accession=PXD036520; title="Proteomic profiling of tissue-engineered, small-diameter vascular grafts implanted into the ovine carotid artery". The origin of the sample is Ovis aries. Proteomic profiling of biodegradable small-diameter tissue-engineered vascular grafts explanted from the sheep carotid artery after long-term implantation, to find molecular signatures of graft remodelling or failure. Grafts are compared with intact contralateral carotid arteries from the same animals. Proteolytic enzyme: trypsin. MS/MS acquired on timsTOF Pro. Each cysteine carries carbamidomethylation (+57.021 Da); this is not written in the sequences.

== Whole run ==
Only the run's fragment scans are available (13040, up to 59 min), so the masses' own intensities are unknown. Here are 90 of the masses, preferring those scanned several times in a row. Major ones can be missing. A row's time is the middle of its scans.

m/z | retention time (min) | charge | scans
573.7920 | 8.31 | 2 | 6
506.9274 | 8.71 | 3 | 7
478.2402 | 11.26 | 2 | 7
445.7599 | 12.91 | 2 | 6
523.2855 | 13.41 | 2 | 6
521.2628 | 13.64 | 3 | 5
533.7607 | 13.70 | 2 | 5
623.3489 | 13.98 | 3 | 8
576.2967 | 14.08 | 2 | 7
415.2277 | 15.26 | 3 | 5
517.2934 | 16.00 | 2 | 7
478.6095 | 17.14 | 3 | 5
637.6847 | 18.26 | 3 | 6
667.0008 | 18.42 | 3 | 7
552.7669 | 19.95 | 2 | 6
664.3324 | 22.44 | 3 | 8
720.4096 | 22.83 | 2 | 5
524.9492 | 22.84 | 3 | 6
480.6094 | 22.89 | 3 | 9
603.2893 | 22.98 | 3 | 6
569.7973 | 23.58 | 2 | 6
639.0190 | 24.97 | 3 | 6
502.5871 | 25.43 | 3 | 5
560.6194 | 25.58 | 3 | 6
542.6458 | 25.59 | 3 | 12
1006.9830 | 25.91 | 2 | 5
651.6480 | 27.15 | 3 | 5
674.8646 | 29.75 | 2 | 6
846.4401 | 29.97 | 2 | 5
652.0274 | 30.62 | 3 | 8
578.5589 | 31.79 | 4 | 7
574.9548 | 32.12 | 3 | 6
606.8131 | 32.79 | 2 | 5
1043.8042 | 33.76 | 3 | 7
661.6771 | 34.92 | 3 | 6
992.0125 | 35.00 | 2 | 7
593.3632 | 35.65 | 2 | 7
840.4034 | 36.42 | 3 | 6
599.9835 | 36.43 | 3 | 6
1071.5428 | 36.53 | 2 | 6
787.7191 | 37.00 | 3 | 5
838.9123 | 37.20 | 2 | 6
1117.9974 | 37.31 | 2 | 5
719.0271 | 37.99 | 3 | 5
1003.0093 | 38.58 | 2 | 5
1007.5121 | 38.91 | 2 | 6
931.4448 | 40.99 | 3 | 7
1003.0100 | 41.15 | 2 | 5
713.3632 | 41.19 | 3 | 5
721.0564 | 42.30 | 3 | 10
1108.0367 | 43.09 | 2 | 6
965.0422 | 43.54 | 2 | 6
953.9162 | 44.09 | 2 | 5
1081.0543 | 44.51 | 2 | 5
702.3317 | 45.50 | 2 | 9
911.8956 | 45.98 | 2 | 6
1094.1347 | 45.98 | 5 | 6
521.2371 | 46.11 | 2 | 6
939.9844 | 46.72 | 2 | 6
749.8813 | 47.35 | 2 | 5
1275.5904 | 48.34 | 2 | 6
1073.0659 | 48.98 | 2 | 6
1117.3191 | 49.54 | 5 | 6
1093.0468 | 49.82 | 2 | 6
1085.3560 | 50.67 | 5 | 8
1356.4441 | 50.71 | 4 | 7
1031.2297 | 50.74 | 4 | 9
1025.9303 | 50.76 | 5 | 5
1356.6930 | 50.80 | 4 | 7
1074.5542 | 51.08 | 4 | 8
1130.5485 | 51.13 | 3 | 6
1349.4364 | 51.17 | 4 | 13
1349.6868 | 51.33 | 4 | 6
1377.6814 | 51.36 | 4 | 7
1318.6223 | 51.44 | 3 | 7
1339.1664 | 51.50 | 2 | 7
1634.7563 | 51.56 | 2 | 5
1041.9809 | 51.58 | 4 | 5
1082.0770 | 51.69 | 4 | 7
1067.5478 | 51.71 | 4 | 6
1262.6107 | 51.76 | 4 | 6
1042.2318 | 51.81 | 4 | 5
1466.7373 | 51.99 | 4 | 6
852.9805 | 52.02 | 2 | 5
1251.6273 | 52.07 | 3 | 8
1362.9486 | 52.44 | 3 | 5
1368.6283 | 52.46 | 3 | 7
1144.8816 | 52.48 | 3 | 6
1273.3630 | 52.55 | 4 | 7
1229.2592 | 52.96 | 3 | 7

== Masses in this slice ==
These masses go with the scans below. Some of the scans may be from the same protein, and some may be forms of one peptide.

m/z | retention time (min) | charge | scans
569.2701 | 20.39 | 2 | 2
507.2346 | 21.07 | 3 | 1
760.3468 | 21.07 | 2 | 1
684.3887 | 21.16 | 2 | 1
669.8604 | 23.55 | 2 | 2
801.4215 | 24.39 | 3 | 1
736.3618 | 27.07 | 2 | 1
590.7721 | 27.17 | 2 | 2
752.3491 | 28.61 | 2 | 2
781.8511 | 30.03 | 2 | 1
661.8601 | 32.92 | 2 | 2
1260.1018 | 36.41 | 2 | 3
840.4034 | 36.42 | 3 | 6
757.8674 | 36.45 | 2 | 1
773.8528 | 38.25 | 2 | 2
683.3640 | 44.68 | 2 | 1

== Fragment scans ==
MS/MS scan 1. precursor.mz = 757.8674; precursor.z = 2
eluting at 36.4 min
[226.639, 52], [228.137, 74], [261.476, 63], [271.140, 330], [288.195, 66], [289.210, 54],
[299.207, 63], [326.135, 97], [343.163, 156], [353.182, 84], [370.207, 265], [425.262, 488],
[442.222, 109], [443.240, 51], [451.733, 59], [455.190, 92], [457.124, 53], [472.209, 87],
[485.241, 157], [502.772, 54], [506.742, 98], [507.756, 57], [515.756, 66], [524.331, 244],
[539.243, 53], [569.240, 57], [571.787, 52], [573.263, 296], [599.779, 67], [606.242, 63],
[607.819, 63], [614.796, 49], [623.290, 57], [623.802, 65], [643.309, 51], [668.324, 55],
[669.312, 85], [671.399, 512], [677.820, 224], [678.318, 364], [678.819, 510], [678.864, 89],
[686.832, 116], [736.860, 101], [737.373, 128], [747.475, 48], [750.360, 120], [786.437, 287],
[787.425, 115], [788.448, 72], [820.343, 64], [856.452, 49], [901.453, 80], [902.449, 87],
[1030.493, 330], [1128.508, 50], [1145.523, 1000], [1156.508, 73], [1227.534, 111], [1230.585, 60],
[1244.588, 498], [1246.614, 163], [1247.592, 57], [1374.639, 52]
Proposed peptide: (+43.01)-VQVDEDDFVHIR
Est. probability: 85%
Peak assignments:
mz,ion
425.262,y3
524.331,y4
671.399,y5
786.437,y6
901.453,y7
1030.493,y8
515.756,y8^2
1145.523,y9
573.263,y9^2
1244.588,y10
686.832,y11^2
271.140,b2
370.207,b3
485.241,b4
1227.534,b10
442.222,y7-18^2
506.742,y8-18^2
1128.508,y9-17
677.820,y11-18^2
678.318,y11-17^2
353.182,b3-17
343.163,internal-QVD
678.819,y11-17^2 isotope
902.449,y7 isotope

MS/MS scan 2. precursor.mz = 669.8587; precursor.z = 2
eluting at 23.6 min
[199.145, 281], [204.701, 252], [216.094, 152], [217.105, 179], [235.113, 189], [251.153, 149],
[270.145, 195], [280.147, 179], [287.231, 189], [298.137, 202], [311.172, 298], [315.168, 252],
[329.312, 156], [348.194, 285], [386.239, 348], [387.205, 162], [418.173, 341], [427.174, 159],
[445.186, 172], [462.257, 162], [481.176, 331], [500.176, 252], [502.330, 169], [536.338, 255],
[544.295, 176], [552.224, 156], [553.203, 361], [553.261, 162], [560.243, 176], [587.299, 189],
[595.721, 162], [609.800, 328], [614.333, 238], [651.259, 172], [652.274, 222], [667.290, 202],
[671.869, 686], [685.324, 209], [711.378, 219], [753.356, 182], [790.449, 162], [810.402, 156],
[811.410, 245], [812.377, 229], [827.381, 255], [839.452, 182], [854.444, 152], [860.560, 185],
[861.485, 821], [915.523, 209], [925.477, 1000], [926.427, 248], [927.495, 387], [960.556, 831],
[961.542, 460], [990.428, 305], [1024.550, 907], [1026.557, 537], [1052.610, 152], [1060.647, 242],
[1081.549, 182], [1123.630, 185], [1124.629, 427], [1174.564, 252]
Proposed peptide: SQVVAGM(+15.99)NYLIK
Est. probability: 90%
Peak assignments:
mz,ion
536.338,y4
854.444,y7
925.477,y8
1024.550,y9
1123.630,y10
216.094,b2
315.168,b3
790.449,y7-64
861.485,y8-64
960.556,y9-64
298.137,b3-17

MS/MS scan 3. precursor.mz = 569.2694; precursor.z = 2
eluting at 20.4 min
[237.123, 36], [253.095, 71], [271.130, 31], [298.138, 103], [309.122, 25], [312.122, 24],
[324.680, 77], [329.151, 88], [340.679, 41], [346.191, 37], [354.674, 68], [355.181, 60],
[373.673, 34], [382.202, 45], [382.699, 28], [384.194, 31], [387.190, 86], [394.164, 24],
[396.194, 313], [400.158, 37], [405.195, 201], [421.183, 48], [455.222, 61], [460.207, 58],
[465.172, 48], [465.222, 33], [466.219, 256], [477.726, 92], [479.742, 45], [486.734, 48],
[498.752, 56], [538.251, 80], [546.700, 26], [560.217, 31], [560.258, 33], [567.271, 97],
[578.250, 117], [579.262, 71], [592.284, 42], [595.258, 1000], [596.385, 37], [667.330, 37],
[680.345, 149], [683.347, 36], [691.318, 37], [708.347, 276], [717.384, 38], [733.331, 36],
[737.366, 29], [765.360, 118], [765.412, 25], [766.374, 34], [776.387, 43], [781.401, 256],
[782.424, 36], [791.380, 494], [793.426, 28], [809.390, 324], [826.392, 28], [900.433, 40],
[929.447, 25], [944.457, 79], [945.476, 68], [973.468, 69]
Proposed peptide: GRHDELTYF
Est. probability: 95%
Peak assignments:
mz,ion
329.151,y2
466.219,b4
595.258,b5
298.138,b5^2
708.347,b6
354.674,b6^2
809.390,b7
405.195,b7^2
486.734,b8^2
691.318,b6-17
791.380,b7-18
396.194,b7-18^2
477.726,b8-18^2
781.401,a7
560.258,parent-18^2
253.095,internal-HD

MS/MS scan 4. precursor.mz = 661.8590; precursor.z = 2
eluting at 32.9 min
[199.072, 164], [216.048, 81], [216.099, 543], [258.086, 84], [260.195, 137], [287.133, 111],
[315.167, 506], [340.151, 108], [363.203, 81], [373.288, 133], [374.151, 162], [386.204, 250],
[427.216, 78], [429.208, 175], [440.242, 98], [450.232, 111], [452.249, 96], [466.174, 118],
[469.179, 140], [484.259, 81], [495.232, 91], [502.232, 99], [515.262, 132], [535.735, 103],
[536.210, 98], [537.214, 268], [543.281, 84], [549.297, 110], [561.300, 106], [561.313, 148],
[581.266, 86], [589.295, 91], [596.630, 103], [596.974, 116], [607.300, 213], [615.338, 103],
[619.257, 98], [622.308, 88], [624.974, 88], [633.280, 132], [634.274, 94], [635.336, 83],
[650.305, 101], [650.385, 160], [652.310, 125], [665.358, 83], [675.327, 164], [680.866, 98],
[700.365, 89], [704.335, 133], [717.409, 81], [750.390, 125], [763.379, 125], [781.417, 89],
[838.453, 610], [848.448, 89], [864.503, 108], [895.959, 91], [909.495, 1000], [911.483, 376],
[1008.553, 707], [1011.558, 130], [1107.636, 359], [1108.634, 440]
Relative to scan 2, the neutral mass is about 16.00 Da lighter. The peaks in common include scan 2's b2 and b3. Moved by the same mass: that scan's y7 to 838.453, y8 to 909.495, y9 to 1008.553, y10 to 1107.636.
Proposed peptide: SQVVAGMNYLIK
Est. probability: 99%
Peak assignments:
mz,ion
260.195,y2
373.288,y3
650.385,y5
781.417,y6
838.453,y7
909.495,y8
1008.553,y9
1107.636,y10
216.099,b2
315.167,b3
199.072,b2-17
374.151,internal-AGMN
466.174,internal-GMNY
1108.634,y10 isotope

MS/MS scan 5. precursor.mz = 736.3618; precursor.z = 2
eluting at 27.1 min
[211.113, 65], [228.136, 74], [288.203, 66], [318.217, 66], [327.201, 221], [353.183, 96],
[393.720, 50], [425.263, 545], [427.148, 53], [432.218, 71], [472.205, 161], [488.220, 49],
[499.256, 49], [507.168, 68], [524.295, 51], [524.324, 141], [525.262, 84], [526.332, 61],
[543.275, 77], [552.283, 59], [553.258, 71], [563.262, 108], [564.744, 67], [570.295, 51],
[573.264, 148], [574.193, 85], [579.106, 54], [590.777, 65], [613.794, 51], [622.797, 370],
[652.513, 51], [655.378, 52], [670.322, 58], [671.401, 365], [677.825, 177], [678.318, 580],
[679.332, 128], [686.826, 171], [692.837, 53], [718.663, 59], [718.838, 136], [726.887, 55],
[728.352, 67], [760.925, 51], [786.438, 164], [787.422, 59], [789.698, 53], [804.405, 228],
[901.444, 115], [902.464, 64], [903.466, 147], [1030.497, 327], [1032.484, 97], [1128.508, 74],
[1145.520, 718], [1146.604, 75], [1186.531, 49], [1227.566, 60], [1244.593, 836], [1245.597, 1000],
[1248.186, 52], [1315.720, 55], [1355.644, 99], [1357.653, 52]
Against scan 1, the neutral mass is about 43.01 Da lighter. The peaks in common include scan 1's y5, y6, y7, y8, y9, y9^2, y10 and y11^2. Shifted by that mass: scan 1's b2 to 228.136, b3 to 327.201.
Proposed peptide: VQVDEDDFVHIR
Est. probability: 99%
Peak assignments:
mz,ion
288.203,y2
425.263,y3
524.324,y4
671.401,y5
786.438,y6
393.720,y6^2
901.444,y7
1030.497,y8
1145.520,y9
573.264,y9^2
1244.593,y10
622.797,y10^2
686.826,y11^2
228.136,b2
327.201,b3
1128.508,y9-17
564.744,y9-17^2
1227.566,y10-17
613.794,y10-18^2
1355.644,y11-17
677.825,y11-18^2
678.318,y11-17^2
553.258,b5-18
472.205,internal-QVDE
507.168,internal-EDDF
1245.597,y10 isotope
Probable second peptide in the scan: ELQQAVLQMEQR (2+), giving y3 432.218, y4 563.262, y6 804.405, y7 903.466

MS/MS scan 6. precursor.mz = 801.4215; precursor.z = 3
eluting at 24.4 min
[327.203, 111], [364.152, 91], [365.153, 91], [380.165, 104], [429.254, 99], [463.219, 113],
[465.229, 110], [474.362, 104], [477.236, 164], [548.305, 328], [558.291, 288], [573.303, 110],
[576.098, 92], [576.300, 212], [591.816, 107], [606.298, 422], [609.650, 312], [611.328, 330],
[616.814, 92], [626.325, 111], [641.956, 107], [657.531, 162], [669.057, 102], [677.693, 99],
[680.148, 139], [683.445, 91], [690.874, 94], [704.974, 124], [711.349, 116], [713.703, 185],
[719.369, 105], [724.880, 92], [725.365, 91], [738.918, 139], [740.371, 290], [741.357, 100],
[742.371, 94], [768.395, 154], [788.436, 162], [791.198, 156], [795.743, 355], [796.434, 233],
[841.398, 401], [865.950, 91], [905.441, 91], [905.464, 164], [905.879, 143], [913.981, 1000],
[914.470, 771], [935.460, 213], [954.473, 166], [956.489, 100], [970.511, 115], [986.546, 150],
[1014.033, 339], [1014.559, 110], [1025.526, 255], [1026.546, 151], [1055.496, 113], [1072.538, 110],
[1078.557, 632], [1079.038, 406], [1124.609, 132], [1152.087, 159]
Proposed peptide: VFESLPHENKPVALTSYQTNK
Est. probability: 99%
Peak assignments:
mz,ion
740.371,y6
841.398,y7
954.473,y8
1025.526,y9
1124.609,y10
611.328,y11^2
913.981,y16^2
970.511,y17^2
1014.033,y18^2
1078.557,y19^2
719.369,y19^3
1152.087,y20^2
768.395,y20^3
463.219,b4
576.300,b5
724.880,b13^2
905.464,y16-17^2
558.291,b5-18
548.305,a5
795.743,parent-17^3
364.152,internal-FES
477.236,internal-FESL
606.298,internal-PHENK

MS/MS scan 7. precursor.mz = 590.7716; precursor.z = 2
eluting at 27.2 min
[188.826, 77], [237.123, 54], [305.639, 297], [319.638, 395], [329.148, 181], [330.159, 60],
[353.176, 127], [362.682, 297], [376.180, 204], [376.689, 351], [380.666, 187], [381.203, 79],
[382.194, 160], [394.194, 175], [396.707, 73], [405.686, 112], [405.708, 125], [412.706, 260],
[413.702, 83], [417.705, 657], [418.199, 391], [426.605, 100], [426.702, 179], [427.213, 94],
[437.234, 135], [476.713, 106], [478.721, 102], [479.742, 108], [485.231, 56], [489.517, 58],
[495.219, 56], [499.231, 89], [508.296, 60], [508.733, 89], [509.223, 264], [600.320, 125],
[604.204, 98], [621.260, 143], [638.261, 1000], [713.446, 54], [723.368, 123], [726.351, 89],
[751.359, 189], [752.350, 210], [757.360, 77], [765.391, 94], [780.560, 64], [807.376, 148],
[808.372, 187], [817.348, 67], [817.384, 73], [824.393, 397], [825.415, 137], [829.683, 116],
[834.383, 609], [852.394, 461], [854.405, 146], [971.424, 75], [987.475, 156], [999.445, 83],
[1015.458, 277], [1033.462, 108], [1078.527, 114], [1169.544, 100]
Against scan 3, this peptide measures about 43.00 Da heavier. The peaks in common include scan 3's y2. Moved by the same mass, divided by the ion's charge: that scan's b4 to 509.223, b5 to 638.261, b5^2 to 319.638, b6 to 751.359, b6^2 to 376.180.
Proposed peptide: (+43.01)-GRHDELTYF
Est. probability: 75%
Peak assignments:
mz,ion
329.148,y2
394.194,b3
509.223,b4
638.261,b5
319.638,b5^2
751.359,b6
376.180,b6^2
852.394,b7
426.702,b7^2
1015.458,b8
834.383,b7-18
499.231,b8-18^2
495.219,internal-HDEL

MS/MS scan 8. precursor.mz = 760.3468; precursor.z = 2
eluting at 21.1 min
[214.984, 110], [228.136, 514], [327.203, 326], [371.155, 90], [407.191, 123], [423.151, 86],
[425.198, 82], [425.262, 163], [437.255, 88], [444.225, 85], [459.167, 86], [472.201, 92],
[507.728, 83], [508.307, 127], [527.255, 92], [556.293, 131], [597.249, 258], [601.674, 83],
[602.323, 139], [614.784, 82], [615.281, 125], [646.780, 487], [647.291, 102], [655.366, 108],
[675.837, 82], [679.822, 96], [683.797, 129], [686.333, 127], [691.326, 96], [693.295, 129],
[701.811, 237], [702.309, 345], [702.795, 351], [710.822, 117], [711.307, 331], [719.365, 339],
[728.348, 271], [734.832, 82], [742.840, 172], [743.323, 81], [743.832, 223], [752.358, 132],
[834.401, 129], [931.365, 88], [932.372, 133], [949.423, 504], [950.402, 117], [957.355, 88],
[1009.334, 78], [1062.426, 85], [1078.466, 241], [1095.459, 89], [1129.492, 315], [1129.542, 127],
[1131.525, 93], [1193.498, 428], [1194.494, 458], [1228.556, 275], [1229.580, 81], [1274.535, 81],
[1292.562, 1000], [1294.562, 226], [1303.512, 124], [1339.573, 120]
Proposed peptide: VQVDEDDFM(+15.99)HIR
Est. probability: 99%
Peak assignments:
mz,ion
425.262,y3
719.365,y5
834.401,y6
949.423,y7
1078.466,y8
1193.498,y9
597.249,y9^2
1292.562,y10
646.780,y10^2
710.822,y11^2
228.136,b2
327.203,b3
655.366,y5-64
1129.492,y9-64
1228.556,y10-64
1274.535,y10-18
614.784,y10-64^2
701.811,y11-18^2
702.309,y11-17^2
425.198,b4-17
931.365,b8-17
728.348,parent-64^2
1194.494,y9 isotope

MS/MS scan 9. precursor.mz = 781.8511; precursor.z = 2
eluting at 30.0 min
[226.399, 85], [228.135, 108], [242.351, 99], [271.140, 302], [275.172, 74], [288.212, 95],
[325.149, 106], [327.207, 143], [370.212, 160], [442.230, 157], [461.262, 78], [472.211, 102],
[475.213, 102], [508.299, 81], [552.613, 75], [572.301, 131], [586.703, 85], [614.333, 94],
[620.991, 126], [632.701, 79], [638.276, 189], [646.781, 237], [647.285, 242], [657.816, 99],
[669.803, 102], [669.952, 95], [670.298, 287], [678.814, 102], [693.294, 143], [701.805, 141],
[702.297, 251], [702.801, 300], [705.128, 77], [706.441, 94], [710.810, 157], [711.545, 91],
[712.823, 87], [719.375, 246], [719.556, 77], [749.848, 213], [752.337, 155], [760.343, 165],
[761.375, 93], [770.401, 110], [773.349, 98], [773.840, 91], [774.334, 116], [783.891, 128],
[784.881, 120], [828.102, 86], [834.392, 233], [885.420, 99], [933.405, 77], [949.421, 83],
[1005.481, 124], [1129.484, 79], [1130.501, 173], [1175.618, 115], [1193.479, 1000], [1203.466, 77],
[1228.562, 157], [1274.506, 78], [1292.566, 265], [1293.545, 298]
Against scan 8, this peptide measures about 43.01 Da heavier. Recurring here: that scan's y6, y7, y9, y10, y10^2 and y11^2. Moved by the same mass: that scan's b2 to 271.140, b3 to 370.212.
Proposed peptide: (+43.01)-VQVDEDDFM(+15.99)HIR
Est. probability: 85%
Peak assignments:
mz,ion
572.301,y4
834.392,y6
949.421,y7
475.213,y7^2
1193.479,y9
1292.566,y10
646.781,y10^2
710.810,y11^2
271.140,b2
370.212,b3
508.299,y4-64
885.420,y7-64
1129.484,y9-64
1228.562,y10-64
638.276,y10-17^2
678.814,y11-64^2
701.805,y11-18^2
702.297,y11-17^2
749.848,parent-64^2
647.285,y10^2 isotope
702.801,y11-17^2 isotope

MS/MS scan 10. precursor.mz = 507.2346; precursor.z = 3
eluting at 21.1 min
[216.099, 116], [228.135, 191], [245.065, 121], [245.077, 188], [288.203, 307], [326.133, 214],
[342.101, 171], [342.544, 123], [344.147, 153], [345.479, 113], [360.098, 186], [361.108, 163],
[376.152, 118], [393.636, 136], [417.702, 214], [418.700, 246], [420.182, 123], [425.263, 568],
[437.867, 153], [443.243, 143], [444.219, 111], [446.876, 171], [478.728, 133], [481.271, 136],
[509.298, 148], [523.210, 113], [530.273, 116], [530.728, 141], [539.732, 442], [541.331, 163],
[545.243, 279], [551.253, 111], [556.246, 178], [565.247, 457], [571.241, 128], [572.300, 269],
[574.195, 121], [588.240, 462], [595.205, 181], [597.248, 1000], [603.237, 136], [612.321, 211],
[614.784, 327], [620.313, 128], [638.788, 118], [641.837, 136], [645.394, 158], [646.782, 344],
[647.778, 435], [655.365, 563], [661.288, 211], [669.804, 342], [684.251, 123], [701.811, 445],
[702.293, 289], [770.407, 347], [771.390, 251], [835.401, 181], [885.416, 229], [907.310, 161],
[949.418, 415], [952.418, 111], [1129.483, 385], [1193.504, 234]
The same neutral mass as scan 8, in a different charge state and at about the same time. The peaks in common include that scan's b2, y3, y7, y9, y9^2 and y10^2.
Proposed peptide: VQVDEDDFM(+15.99)HIR
Est. probability: 99%
Peak assignments:
mz,ion
288.203,y2
425.263,y3
572.300,y4
417.702,y6^2
949.418,y7
539.732,y8^2
1193.504,y9
597.248,y9^2
646.782,y10^2
228.135,b2
655.365,y5-64
530.728,y8-18^2
565.247,y9-64^2
588.240,y9-18^2
614.784,y10-64^2
701.811,y11-18^2
702.293,y11-17^2
326.133,internal-VDE-18
344.147,internal-VDE

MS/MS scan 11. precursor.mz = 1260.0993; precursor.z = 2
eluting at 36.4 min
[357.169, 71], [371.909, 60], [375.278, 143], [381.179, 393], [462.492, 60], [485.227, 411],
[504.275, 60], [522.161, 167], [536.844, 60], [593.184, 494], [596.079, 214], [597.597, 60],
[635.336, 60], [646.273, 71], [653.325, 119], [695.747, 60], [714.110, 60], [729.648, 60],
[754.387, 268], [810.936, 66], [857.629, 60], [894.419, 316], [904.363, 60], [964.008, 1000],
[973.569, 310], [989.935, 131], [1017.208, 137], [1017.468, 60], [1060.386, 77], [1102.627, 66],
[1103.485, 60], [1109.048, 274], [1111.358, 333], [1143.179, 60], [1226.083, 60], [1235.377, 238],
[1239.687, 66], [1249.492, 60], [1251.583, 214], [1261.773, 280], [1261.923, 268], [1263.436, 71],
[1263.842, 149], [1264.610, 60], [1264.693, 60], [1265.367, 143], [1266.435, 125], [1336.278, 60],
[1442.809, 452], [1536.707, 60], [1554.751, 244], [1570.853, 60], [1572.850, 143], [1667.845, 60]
Proposed peptide: (+42.01)-MMCGAPSATQPATAETQAIADKVK
Est. probability: 90%
Peak assignments:
mz,ion
973.569,y9
1102.627,y10
1442.809,y14
1570.853,y15
964.008,y19^2
522.161,b4
593.184,b5
1060.386,b10-17
1251.583,parent-17^2

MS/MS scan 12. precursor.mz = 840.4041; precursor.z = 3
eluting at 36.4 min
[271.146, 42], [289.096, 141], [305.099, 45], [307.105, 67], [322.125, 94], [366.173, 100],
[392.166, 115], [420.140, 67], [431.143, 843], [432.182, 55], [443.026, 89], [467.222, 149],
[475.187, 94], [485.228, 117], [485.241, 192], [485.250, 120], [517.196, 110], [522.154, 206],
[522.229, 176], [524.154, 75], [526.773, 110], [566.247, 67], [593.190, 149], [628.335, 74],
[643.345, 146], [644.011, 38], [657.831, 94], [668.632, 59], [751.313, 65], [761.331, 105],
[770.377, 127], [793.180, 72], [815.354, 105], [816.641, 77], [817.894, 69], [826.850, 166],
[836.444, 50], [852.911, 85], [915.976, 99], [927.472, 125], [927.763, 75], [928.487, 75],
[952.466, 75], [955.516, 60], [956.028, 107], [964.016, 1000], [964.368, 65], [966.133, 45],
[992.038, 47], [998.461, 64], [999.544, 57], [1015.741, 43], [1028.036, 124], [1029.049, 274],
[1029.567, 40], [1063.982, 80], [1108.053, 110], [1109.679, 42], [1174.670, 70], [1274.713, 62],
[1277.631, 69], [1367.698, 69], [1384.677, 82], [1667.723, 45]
The same neutral mass as scan 11, at another charge and at about the same time. Shared peaks include scan 11's b4, b5 and y19^2.
Proposed peptide: (+42.01)-MMCGAPSATQPATAETQAIADKVK
Est. probability: 90%
Peak assignments:
mz,ion
1274.713,y12
836.444,y16^2
964.016,y19^2
999.544,y20^2
1028.036,y21^2
1108.053,y22^2
305.099,b2
522.154,b4
593.190,b5
955.516,y19-17^2
289.096,internal-CGA
420.140,internal-MCGA
485.241,internal-PSATQ

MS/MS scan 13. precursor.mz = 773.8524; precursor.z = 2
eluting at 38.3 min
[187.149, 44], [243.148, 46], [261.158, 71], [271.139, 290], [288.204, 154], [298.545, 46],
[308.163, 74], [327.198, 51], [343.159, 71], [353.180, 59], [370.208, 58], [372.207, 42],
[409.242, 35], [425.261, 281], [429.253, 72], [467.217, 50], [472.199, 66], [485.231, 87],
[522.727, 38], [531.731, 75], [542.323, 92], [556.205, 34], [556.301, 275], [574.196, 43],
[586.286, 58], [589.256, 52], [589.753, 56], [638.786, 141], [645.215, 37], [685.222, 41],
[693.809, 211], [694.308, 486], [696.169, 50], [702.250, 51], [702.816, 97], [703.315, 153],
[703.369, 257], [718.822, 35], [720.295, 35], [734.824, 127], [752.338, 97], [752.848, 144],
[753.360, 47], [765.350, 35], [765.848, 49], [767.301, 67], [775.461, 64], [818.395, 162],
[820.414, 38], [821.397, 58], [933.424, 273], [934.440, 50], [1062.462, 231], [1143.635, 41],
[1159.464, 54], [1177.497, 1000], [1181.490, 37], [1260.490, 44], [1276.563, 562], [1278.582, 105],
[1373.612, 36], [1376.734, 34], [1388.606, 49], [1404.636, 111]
Against scan 9, the neutral mass is about 16.00 Da lighter. Recurring here: scan 9's b2 and b3. Moved by the same mass, divided by the ion's charge: that scan's y4 to 556.301, y6 to 818.395, y7 to 933.424, y7^2 to 467.217, y9 to 1177.497.
Proposed peptide: (+43.01)-VQVDEDDFMHIR
Est. probability: 85%
Peak assignments:
mz,ion
288.204,y2
425.261,y3
556.301,y4
703.369,y5
818.395,y6
933.424,y7
467.217,y7^2
1062.462,y8
531.731,y8^2
1177.497,y9
589.256,y9^2
1276.563,y10
638.786,y10^2
1404.636,y11
702.816,y11^2
271.139,b2
370.208,b3
485.231,b4
522.727,y8-18^2
1159.464,y9-18
693.809,y11-18^2
694.308,y11-17^2
353.180,b3-17
243.148,a2
765.350,parent-17^2
343.159,internal-QVD
589.753,y9^2 isotope
703.315,y11^2 isotope
765.848,parent-17^2 isotope

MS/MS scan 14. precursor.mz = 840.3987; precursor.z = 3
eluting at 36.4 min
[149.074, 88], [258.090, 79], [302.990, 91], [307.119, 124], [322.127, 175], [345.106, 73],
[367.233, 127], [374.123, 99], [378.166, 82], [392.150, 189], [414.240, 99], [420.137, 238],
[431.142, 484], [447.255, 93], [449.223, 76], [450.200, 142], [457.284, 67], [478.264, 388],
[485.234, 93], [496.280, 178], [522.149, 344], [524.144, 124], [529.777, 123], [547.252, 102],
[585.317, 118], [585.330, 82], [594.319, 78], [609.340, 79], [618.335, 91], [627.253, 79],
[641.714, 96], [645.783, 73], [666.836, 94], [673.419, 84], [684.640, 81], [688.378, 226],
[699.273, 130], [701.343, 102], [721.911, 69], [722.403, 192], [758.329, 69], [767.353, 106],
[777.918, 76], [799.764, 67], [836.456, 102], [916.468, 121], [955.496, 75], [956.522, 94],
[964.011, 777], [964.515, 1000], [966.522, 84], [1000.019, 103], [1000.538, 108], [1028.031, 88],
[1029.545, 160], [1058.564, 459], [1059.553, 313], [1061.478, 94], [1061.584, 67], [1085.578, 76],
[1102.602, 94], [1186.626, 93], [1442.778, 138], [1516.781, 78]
The same neutral mass as scan 11, at another charge and at about the same time. Recurring here: scan 11's b4, y14 and y19^2.
Proposed peptide: (+42.01)-MMCGAPSATQPATAETQAIADKVK
Est. probability: 90%
Peak assignments:
mz,ion
673.419,y6
1102.602,y10
1442.778,y14
836.456,y16^2
964.011,y19^2
1028.031,y21^2
522.149,b4
1085.578,y10-17
955.496,y19-17^2
964.515,y19^2 isotope

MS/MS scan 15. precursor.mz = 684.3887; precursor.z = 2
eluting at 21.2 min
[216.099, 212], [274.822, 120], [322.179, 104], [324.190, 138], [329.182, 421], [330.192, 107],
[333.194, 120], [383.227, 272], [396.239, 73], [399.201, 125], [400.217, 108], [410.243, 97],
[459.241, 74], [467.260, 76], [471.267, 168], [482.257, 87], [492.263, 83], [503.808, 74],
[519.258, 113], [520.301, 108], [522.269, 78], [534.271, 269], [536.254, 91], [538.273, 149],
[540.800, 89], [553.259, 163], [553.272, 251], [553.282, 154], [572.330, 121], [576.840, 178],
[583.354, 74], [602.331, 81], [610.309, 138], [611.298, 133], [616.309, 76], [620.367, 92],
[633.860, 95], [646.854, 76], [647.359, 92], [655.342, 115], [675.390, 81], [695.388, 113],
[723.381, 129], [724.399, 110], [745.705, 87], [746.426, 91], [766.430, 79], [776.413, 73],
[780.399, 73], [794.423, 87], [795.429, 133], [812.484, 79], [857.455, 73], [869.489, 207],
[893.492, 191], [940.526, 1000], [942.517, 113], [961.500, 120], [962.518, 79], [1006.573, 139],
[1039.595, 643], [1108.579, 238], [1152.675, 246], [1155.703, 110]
Proposed peptide: SQLVAGKNYFIK
Est. probability: 99%
Peak assignments:
mz,ion
869.489,y7
940.526,y8
1039.595,y9
520.301,y9^2
1152.675,y10
576.840,y10^2
216.099,b2
329.182,b3
1108.579,b10
410.243,b4-18
482.257,b5-17
602.331,b11-18^2

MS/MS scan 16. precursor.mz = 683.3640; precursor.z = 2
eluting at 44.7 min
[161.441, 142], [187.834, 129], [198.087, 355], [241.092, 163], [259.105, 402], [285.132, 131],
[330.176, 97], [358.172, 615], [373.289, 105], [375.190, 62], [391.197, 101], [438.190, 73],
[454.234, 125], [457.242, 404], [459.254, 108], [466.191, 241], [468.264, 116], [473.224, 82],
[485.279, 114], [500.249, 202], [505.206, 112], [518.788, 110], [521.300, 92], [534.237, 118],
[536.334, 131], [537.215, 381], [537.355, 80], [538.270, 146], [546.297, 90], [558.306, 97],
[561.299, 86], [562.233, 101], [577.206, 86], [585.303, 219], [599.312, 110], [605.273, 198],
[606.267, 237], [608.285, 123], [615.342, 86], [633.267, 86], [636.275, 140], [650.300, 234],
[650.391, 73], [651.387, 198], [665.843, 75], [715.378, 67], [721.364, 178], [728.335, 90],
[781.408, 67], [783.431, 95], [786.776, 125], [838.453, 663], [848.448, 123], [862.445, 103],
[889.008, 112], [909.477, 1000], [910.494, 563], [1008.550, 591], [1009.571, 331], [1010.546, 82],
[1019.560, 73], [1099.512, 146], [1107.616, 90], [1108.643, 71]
Compared with scan 4, the neutral mass is about 43.01 Da heavier. The peaks in common include that scan's y5, y7, y8, y9 and y10. Shifted by that mass: scan 4's b2 to 259.105, b3 to 358.172.
Proposed peptide: (+43.01)-SQVVAGMNYLIK
Est. probability: 90%
Peak assignments:
mz,ion
536.334,y4
650.391,y5
838.453,y7
909.477,y8
1008.550,y9
1107.616,y10
259.105,b2
358.172,b3
457.242,b4
585.303,b6
241.092,b2-18
330.176,a3
391.197,internal-NYL

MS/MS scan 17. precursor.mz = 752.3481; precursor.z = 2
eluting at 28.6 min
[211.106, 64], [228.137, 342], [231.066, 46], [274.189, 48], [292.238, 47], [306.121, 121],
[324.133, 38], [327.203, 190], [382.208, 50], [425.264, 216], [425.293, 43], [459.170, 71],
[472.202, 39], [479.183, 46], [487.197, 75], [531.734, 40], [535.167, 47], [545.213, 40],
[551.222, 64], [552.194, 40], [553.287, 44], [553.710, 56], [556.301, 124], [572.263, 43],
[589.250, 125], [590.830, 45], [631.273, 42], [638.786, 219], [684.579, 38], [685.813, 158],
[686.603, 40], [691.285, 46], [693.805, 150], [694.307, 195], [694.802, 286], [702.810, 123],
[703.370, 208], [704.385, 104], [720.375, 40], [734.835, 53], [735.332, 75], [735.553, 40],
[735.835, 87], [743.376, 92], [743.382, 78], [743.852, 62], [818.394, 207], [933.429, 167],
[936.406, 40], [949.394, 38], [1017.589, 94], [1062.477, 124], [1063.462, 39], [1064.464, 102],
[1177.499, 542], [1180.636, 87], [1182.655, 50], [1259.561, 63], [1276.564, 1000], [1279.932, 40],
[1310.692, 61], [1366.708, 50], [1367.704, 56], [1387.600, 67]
Relative to scan 8, this peptide measures about 16.00 Da lighter. The peaks in common include scan 8's b2, b3 and y3. Moved by the same mass: scan 8's y5 to 703.370, y6 to 818.394, y7 to 933.429, y8 to 1062.477, y9 to 1177.499.
Proposed peptide: VQVDEDDFMHIR
Est. probability: 99%
Peak assignments:
mz,ion
425.264,y3
556.301,y4
703.370,y5
818.394,y6
933.429,y7
1062.477,y8
531.734,y8^2
1177.499,y9
589.250,y9^2
1276.564,y10
638.786,y10^2
702.810,y11^2
228.137,b2
327.203,b3
1259.561,y10-17
1387.600,y11-17
693.805,y11-18^2
694.307,y11-17^2
211.106,b2-17
459.170,internal-VDED
472.202,internal-QVDE
Probable second peptide in the scan: HGEYGFQNALIVR (2+), giving y2 274.189, b3 324.133, b4 487.197, b6 691.285, y9 1017.589, y12 1366.708

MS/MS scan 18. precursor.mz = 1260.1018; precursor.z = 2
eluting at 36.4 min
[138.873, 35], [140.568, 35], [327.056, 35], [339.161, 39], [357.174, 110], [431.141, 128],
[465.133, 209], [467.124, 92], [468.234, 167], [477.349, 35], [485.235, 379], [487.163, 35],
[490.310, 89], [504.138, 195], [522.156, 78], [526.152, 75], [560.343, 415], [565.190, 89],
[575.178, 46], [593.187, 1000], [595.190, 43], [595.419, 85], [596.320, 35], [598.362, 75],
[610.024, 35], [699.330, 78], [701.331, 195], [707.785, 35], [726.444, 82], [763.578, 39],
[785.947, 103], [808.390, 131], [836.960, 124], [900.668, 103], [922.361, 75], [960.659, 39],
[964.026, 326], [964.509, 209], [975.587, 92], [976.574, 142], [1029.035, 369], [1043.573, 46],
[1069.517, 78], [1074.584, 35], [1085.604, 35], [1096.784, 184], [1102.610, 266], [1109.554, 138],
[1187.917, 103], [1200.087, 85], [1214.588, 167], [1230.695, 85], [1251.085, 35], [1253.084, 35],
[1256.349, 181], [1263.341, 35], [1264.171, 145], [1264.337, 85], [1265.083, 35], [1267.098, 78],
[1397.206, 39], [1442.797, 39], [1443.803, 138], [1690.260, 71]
The same neutral mass as scan 12, in a different charge state and at about the same time. Recurring here: scan 12's b4, b5 and y19^2.
Proposed peptide: (+42.01)-MMCGAPSATQPATAETQAIADKVK
Est. probability: 90%
Peak assignments:
mz,ion
560.343,y5
1102.610,y10
1442.797,y14
964.026,y19^2
465.133,b3
522.156,b4
593.187,b5
726.444,y7-18
1085.604,y10-17
504.138,b4-18
575.178,b5-18
1251.085,parent-18^2
485.235,internal-PSATQ

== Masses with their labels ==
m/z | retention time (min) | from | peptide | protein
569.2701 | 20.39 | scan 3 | GRHDELTYF | CSTB
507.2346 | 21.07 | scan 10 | VQVDEDDFM(+15.99)HIR | a variant or close relative of CSTB
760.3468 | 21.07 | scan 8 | VQVDEDDFM(+15.99)HIR | a variant or close relative of CSTB
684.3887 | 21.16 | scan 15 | SQLVAGKNYFIK | CSTB
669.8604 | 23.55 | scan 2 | SQVVAGM(+15.99)NYLIK | a variant or close relative of CSTB
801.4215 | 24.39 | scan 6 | VFESLPHENKPVALTSYQTNK | CSTB
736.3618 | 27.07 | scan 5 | VQVDEDDFVHIR | CSTB
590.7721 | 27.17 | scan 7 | (+43.01)-GRHDELTYF (uncertain) | CSTB, if the peptide is right
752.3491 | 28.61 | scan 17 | VQVDEDDFMHIR | a variant or close relative of CSTB
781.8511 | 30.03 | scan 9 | (+43.01)-VQVDEDDFM(+15.99)HIR | a variant or close relative of CSTB
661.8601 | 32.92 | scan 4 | SQVVAGMNYLIK | a variant or close relative of CSTB
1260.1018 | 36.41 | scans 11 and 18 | (+42.01)-MMCGAPSATQPATAETQAIADKVK | CSTB
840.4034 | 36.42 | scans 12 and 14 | (+42.01)-MMCGAPSATQPATAETQAIADKVK | CSTB
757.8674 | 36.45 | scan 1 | (+43.01)-VQVDEDDFVHIR | CSTB
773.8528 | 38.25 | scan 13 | (+43.01)-VQVDEDDFMHIR | a variant or close relative of CSTB
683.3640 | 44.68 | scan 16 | (+43.01)-SQVVAGMNYLIK | a variant or close relative of CSTB

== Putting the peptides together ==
- Scans 1, 2, 3, 4, 5, 6, 8, 9, 10, 11, 12, 13, 14, 15, 16, 17 and 18: 7 peptides of Cystatin-B (CSTB, Q10994) or of its close relatives. Scan 7 may belong here too.